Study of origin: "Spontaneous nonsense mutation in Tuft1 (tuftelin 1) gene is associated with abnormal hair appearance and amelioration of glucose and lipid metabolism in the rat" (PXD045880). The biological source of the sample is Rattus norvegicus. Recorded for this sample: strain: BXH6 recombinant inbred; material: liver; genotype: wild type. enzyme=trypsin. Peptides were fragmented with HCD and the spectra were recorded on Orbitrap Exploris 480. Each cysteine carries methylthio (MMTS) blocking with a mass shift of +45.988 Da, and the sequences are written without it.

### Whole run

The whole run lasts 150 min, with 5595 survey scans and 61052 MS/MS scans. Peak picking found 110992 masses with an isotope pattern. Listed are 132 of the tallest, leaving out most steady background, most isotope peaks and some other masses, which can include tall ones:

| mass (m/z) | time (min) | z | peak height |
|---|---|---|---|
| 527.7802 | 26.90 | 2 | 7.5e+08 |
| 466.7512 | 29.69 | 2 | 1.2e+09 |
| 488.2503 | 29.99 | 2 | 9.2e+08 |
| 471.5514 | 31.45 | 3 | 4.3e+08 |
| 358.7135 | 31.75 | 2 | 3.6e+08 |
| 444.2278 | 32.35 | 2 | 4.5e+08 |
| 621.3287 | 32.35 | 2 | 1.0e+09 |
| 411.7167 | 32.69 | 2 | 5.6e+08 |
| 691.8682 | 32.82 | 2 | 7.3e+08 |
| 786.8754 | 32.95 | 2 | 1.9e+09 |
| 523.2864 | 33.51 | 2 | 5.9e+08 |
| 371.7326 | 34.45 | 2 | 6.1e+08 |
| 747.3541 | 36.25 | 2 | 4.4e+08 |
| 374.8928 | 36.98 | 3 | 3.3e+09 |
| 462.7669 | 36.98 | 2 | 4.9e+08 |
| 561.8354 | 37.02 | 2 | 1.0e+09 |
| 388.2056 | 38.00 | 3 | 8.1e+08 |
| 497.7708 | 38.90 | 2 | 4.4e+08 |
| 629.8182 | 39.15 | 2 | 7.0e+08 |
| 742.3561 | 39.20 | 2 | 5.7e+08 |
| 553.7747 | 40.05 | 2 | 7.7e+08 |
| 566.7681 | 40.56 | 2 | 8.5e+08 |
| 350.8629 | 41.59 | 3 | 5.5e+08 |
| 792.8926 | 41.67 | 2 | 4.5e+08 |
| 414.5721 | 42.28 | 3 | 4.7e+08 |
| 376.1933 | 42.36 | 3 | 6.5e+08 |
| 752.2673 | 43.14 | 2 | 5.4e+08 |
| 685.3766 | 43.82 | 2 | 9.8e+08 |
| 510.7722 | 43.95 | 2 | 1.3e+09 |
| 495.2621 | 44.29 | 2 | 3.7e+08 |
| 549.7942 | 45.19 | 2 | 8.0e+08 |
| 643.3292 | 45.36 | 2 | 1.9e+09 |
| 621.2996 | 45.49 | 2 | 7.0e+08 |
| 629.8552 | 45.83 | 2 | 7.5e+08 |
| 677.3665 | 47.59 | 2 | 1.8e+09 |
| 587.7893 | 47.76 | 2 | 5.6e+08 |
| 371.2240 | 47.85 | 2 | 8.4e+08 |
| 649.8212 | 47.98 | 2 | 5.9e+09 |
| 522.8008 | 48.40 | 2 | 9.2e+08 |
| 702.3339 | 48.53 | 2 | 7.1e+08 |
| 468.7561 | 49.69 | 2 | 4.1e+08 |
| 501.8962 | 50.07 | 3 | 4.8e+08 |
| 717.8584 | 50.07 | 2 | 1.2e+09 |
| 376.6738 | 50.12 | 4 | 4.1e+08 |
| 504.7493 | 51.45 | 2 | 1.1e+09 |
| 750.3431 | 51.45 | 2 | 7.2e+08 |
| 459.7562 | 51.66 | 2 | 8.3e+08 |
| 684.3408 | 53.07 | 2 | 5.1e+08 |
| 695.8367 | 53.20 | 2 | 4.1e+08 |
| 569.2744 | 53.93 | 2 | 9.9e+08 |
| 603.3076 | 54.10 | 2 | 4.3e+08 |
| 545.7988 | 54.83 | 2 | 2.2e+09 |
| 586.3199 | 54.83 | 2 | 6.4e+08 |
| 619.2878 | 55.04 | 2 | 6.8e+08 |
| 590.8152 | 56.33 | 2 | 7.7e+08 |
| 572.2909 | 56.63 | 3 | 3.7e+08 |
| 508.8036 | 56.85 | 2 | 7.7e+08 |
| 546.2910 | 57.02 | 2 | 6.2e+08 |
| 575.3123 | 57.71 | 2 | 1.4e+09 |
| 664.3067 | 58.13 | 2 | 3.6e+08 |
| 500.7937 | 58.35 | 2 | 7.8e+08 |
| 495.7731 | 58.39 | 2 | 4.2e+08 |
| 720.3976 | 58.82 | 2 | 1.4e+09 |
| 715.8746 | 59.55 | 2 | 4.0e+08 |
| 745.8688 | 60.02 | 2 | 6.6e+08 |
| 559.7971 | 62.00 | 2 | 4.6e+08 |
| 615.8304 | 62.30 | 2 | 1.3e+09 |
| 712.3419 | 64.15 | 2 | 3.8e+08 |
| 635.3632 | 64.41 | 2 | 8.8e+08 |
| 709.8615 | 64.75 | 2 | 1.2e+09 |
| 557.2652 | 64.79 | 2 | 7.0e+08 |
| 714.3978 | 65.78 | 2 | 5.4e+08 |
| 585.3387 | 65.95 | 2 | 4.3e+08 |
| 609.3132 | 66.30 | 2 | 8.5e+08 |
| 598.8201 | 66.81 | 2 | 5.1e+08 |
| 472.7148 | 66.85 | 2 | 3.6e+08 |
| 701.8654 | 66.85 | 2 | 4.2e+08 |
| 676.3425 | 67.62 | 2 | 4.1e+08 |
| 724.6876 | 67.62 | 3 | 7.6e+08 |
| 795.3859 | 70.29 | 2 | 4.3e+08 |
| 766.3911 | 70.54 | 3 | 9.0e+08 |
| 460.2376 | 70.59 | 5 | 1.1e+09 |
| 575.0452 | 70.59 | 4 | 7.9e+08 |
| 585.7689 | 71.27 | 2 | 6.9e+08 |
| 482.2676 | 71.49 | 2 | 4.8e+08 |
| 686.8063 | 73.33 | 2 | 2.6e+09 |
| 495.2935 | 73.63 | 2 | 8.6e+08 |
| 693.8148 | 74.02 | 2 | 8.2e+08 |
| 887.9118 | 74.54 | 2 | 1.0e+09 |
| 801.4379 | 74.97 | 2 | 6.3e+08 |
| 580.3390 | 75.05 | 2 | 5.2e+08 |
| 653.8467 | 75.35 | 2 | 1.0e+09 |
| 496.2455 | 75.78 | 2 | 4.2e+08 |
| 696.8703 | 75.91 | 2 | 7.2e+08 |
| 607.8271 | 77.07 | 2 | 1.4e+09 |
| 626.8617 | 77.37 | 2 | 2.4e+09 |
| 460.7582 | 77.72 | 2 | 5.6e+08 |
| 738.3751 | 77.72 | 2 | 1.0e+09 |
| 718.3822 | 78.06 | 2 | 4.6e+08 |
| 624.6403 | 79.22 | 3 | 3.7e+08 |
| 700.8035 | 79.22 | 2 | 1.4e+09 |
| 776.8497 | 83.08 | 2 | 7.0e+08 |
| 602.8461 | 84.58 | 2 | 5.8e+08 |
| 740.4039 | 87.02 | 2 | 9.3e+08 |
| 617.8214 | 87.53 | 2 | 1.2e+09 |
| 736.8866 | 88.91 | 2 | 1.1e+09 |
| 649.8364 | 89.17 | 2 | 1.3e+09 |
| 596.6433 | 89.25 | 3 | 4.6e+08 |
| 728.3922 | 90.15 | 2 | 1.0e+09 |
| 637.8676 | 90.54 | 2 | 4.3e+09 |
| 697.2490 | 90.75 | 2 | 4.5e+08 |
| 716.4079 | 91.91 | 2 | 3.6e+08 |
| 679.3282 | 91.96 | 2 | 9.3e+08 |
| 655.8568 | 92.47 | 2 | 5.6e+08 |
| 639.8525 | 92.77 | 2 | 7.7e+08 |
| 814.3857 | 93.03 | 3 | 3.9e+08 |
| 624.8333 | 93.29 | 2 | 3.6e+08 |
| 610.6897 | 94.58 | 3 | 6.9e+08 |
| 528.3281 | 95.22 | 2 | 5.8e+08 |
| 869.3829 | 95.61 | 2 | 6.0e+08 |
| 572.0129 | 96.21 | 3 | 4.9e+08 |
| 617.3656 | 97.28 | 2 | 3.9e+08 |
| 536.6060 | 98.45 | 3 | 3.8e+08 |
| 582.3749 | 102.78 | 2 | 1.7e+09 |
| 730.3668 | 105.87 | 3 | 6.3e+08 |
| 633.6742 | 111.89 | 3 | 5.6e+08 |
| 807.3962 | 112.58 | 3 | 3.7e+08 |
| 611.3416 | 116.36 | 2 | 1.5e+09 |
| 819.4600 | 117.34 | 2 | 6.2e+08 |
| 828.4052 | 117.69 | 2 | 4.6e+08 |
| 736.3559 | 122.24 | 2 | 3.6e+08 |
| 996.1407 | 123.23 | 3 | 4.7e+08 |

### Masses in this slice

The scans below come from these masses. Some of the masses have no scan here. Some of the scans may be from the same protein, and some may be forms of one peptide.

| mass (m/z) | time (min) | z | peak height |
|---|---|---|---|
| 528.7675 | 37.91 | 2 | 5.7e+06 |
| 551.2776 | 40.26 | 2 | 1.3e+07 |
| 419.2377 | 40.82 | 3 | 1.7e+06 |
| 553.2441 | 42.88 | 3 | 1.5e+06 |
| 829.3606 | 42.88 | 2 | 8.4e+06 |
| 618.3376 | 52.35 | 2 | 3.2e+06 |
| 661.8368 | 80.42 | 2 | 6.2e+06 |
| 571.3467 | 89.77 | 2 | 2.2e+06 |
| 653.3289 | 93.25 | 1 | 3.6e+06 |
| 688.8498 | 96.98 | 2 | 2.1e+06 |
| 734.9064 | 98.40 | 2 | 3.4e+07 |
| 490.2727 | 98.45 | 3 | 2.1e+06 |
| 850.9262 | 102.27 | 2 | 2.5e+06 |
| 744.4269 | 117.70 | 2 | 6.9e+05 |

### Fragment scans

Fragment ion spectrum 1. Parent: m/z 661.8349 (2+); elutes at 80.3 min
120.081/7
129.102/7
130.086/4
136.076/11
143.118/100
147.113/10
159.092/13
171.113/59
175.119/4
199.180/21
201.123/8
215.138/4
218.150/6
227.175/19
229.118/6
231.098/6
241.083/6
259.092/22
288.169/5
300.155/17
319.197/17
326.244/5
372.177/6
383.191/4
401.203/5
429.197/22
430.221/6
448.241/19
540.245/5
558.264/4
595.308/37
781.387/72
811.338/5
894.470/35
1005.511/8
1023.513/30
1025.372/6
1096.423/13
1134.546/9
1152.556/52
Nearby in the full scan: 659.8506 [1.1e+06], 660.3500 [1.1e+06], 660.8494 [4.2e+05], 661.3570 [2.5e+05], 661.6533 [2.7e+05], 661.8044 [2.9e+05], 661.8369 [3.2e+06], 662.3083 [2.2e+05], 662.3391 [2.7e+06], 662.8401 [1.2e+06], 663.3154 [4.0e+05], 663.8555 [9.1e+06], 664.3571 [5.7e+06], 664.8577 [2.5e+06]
Fragment annotation:
immonium F: 120.08
y1-H2O: 129.10
y1-NH3: 130.09
a2: 143.12
y1: 147.11
immonium W: 159.09
b2: 171.11
y2-NH3: 201.12
y2: 218.15
internal VE: 229.12
internal ET: 231.10
internal EE-H2O: 241.08
internal EE: 259.09
b3: 300.16
y3: 319.20
internal EEI: 372.18
a4: 401.20
b4: 429.20
y4: 448.24
y5: 595.31
y6: 781.39
y7: 894.47
y8-H2O: 1005.51
y8: 1023.51
y9-H2O: 1134.55
y9: 1152.56
Rank 1: AVEEIWFETAK [99%]

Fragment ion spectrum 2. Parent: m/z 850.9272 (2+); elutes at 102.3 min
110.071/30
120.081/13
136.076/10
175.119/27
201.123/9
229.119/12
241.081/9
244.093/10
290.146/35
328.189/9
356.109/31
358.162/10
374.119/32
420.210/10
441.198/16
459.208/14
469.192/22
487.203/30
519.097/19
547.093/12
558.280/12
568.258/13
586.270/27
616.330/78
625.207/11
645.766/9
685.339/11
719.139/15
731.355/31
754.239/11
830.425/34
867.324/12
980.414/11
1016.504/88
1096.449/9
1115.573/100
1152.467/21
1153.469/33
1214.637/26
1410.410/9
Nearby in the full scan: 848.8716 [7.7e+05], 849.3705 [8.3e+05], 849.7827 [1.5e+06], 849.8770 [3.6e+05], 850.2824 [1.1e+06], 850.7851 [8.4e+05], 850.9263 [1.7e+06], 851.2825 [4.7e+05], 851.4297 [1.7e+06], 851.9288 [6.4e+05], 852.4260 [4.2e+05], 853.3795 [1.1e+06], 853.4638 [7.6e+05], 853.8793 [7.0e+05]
Fragment annotation:
internal DL-CO: 201.12
internal DL: 229.12
b2-H2O: 241.08
internal DLV: 328.19
b3-H2O: 356.11
internal EDL: 358.16
b3: 374.12
y4: 420.21
a4: 459.21
b4-H2O: 469.19
b4: 487.20
a5: 558.28
b5-H2O: 568.26
b5: 586.27
y6: 616.33
b6: 685.34
y7: 731.36
y8: 830.43
y9: 1016.50
y10: 1115.57
y11: 1214.64
Rank 1: EEDLVVWVDPVDGTK [99%]

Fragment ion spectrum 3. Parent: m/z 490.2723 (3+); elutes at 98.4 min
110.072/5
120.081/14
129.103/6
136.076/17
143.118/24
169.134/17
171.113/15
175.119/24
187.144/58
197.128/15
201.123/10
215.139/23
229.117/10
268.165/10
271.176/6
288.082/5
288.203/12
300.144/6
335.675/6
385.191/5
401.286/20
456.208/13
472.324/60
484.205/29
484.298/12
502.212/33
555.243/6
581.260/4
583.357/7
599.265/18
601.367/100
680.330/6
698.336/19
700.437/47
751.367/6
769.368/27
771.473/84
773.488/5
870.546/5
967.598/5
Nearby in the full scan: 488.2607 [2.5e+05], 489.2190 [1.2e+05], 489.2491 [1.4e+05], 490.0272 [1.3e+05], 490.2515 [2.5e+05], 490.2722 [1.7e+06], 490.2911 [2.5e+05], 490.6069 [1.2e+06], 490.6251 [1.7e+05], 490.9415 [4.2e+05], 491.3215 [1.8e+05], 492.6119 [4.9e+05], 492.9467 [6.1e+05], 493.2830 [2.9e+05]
Fragment annotation:
internal VA-CO: 143.12
internal VA: 171.11
y1: 175.12
a2: 187.14
b2-H2O: 197.13
internal LD-CO: 201.12
b2: 215.14
internal LD: 229.12
internal PVA: 268.17
y2-NH3: 271.18
internal DGD: 288.08
y2: 288.20
y3: 401.29
y4: 472.32
b5-H2O: 484.21
y9++: 484.30
b5: 502.21
b6-H2O: 581.26
y5-H2O: 583.36
b6: 599.27
y5: 601.37
b7-H2O: 680.33
b7: 698.34
y6: 700.44
b8-H2O: 751.37
b8: 769.37
y7: 771.47
y8: 870.55
y9: 967.60
Rank 1: TLDGDPVAVEALLR [99%]

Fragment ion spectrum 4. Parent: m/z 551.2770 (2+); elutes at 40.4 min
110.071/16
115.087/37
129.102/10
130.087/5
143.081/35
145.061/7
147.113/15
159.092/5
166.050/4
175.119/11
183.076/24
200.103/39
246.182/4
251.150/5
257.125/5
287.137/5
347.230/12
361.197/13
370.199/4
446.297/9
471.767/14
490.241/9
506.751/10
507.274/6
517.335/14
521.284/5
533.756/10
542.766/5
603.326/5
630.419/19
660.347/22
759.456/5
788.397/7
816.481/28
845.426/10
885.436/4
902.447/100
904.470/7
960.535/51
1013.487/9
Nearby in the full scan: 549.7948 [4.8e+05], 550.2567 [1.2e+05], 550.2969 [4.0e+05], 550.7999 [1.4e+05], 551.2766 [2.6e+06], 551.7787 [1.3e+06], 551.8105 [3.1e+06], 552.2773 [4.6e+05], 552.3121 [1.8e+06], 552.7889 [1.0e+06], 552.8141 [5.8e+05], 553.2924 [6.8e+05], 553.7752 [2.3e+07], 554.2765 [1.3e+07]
Fragment annotation:
immonium W: 159.09
y1: 175.12
b2-NH3: 183.08
b2: 200.10
b3: 257.13
y2: 361.20
y3: 490.24
y9-H2O++: 506.75
prec-NH3++: 542.77
y4: 603.33
y5: 660.35
y6: 788.40
y7: 845.43
y8: 902.45
y9-NH3: 1013.49
Rank 1: AQGGQGLEWR [99%]
Further peaks fit a co-eluting peptide: AAGSGELAVTVK [z=2] - b2 143.08, y1 147.11, y2 246.18, b4 287.14, y3 347.23, y4 446.30, y5 517.34, y6 630.42, y7 759.46, y8 816.48, y10 960.54

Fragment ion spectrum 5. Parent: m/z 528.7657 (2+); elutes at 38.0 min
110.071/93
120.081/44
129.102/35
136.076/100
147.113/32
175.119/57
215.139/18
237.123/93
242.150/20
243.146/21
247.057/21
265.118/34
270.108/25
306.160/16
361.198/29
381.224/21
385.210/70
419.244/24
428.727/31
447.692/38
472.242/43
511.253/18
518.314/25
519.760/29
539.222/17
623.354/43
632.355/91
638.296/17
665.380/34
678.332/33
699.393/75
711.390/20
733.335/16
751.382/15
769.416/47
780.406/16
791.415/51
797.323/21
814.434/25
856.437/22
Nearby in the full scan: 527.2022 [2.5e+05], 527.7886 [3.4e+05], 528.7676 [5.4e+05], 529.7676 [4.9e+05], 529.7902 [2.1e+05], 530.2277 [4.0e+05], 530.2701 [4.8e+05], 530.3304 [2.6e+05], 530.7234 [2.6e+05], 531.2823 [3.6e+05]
Fragment annotation:
immonium H: 110.07
y1: 175.12
b3-H2O: 270.11
y2: 306.16
y6++: 385.21
y3: 419.24
y7++: 428.73
y8++: 472.24
y4: 518.31
prec-H2O++: 519.76
b5: 539.22
y5: 632.36
b6: 638.30
b7: 751.38
y6: 769.42
y7: 856.44
Rank 1: (ac)-ASSHNVLMR [99%]

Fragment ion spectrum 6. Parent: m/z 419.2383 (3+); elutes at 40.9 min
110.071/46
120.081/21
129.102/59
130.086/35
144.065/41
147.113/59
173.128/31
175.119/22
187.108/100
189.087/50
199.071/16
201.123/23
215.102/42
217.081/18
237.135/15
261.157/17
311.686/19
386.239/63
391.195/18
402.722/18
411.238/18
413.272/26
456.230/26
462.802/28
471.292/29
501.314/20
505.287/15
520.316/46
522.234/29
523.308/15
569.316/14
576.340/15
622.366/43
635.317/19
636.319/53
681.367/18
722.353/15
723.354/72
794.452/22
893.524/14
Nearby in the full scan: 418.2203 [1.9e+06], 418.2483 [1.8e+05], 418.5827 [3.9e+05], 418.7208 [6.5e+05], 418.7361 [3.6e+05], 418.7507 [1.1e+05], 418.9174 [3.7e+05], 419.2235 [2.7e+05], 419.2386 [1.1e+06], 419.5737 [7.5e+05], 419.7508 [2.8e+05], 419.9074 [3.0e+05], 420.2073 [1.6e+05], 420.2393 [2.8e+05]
Fragment annotation:
y1-H2O: 129.10
y1-NH3: 130.09
y1: 147.11
a2: 189.09
b2-H2O: 199.07
b2: 217.08
y7++: 413.27
y8++: 462.80
y9++: 520.32
Rank 1: DTDVVRPNIVK [90%]

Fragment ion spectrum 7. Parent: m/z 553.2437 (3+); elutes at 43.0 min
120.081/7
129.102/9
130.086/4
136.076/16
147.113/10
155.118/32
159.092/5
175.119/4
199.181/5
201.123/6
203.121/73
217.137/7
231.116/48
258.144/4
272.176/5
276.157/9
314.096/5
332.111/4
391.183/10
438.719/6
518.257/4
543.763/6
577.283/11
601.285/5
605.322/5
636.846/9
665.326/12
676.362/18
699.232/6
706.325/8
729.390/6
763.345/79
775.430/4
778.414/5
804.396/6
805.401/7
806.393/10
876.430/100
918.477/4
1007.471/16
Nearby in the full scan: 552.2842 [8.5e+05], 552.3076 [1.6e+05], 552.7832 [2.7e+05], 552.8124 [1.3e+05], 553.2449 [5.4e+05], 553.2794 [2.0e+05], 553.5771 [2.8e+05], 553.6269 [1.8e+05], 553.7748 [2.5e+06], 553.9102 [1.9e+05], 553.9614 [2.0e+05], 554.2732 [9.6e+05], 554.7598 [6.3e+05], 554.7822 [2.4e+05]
Fragment annotation:
immonium F: 120.08
y1-H2O: 129.10
y1-NH3: 130.09
immonium Y: 136.08
y1: 147.11
y4: 518.26
y5: 665.33
b7-H2O: 699.23
y6: 778.41
Rank 1: CHGSQASYLFQQDK [90%]
Further peaks fit a co-eluting peptide: VMIGESVDEK [z=2] - b2 231.12, y2 276.16, y3 391.18, y5 577.28, y6 706.33, y7 763.35, y8 876.43, y9 1007.47

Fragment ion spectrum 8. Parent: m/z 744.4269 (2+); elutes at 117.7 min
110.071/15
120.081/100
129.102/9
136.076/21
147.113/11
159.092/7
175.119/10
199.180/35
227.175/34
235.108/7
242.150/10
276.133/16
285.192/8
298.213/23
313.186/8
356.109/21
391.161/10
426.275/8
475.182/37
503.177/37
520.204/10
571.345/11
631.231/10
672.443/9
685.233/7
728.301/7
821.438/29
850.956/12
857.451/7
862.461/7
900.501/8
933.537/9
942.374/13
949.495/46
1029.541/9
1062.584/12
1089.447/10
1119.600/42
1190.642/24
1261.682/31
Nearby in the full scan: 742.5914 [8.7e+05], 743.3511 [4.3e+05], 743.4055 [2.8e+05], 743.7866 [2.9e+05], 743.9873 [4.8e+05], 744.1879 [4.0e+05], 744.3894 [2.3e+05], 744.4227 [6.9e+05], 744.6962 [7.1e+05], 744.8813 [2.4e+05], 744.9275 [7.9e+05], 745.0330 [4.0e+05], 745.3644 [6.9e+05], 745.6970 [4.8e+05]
Fragment annotation:
y1: 175.12
a2: 199.18
b2: 227.18
internal LQ: 242.15
b3: 298.21
internal LAAG: 313.19
b5: 426.28
y6: 672.44
y7: 821.44
y8: 949.50
y9: 1062.58
y10: 1119.60
y11: 1190.64
y12: 1261.68
Rank 1: LLAAGLQCSALLLR [99%]

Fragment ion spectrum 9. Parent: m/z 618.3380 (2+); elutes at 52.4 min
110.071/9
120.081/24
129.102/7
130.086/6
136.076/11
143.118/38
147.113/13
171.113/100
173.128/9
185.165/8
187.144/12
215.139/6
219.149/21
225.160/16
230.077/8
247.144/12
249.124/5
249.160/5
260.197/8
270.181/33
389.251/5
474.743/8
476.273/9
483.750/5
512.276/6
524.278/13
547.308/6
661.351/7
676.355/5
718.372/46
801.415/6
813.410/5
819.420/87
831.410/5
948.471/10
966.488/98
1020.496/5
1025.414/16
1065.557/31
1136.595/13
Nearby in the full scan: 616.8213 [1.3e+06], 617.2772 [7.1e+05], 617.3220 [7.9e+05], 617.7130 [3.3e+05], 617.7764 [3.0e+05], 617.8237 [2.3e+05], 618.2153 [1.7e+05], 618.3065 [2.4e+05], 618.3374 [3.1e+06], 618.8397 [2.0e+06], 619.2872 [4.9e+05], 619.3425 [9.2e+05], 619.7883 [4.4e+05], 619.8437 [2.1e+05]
Fragment annotation:
immonium F: 120.08
y1-H2O: 129.10
y1-NH3: 130.09
a2: 143.12
y1: 147.11
b2: 171.11
internal VF-CO: 219.15
internal VF: 247.14
internal FT: 249.12
y2: 260.20
b3: 270.18
y9-H2O++: 474.74
y4: 476.27
y9++: 483.75
y10-H2O++: 524.28
y5: 547.31
y6: 661.35
y7: 718.37
y8-H2O: 801.42
y8: 819.42
y9-H2O: 948.47
y9: 966.49
y10: 1065.56
y11: 1136.60
Rank 1: VAVFTGNASEIK [99%]

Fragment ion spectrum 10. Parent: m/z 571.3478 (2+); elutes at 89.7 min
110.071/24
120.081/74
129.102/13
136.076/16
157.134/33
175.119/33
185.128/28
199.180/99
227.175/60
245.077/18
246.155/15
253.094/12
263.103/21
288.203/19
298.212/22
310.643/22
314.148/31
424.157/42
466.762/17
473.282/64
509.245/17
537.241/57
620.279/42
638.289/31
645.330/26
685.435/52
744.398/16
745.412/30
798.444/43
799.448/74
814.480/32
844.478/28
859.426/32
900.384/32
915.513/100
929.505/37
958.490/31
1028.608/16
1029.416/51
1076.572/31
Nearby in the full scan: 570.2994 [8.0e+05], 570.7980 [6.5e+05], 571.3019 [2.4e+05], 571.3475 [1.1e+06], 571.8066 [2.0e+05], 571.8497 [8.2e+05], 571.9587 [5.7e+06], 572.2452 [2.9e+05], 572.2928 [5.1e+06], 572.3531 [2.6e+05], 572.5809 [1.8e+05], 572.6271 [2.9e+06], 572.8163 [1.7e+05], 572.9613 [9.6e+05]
Fragment annotation:
y1-H2O: 129.10
a2: 199.18
b2: 227.18
b3: 298.21
y6: 745.41
y7: 844.48
y8: 915.51
y9: 1028.61
Rank 1: LLAVQELLDK [90%]

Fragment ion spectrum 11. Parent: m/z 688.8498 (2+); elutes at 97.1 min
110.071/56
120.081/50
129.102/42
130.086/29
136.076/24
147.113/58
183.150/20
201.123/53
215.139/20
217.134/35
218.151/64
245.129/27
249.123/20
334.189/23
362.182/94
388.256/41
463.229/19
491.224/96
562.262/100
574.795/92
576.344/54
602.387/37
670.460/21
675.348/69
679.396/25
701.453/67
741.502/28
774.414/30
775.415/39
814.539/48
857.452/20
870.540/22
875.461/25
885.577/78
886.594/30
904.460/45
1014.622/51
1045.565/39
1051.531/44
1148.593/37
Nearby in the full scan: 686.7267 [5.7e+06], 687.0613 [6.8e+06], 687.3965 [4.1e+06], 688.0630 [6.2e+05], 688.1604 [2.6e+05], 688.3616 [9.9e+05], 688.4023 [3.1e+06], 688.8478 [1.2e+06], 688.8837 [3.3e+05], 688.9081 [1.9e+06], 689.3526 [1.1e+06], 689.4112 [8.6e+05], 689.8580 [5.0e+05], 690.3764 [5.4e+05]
Fragment annotation:
immonium F: 120.08
y1-H2O: 129.10
y1-NH3: 130.09
y1: 147.11
a2: 201.12
y2: 218.15
y10++: 574.80
y7: 775.42
y8: 904.46
y9: 1051.53
y10: 1148.59
Rank 1: DLPFETLEVDAK [99%]

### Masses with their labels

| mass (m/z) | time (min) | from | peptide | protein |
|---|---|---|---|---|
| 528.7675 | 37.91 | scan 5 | (ac)-ASSHNVLMR | Bpnt1 |
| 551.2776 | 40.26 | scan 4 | AQGGQGLEWR | Csad |
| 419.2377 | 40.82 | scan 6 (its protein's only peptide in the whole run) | DTDVVRPNIVK | Mrps6 (rests on one peptide) |
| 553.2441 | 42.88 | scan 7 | CHGSQASYLFQQDK | Csad |
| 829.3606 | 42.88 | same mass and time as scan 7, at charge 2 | CHGSQASYLFQQDK | Csad |
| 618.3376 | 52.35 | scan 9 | VAVFTGNASEIK | Mrpl1 |
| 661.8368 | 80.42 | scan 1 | AVEEIWFETAK | Hykk |
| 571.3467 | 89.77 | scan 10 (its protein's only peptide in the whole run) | LLAVQELLDK | Eepd1 (rests on one peptide) |
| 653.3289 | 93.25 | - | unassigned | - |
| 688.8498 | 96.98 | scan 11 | DLPFETLEVDAK | Mrpl39 |
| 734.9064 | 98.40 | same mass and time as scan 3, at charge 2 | TLDGDPVAVEALLR | Csad |
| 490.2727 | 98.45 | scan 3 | TLDGDPVAVEALLR | Csad |
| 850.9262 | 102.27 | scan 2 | EEDLVVWVDPVDGTK | Bpnt1 |
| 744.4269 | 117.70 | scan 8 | LLAAGLQCSALLLR | Csad |

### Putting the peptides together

- Scans 2 and 5: 2 peptides of 3'(2'),5'-bisphosphate nucleotidase 1 (Bpnt1, Q9Z1N4). These scans cover residues 2-10 and 109-123 of its 308 residues.
- Scans 3, 4, 7 and 8: 4 peptides of Cysteine sulfinic acid decarboxylase (Csad, Q64611). These scans cover residues 9-22, 306-319, 328-341 and 371-380 of its 493 residues.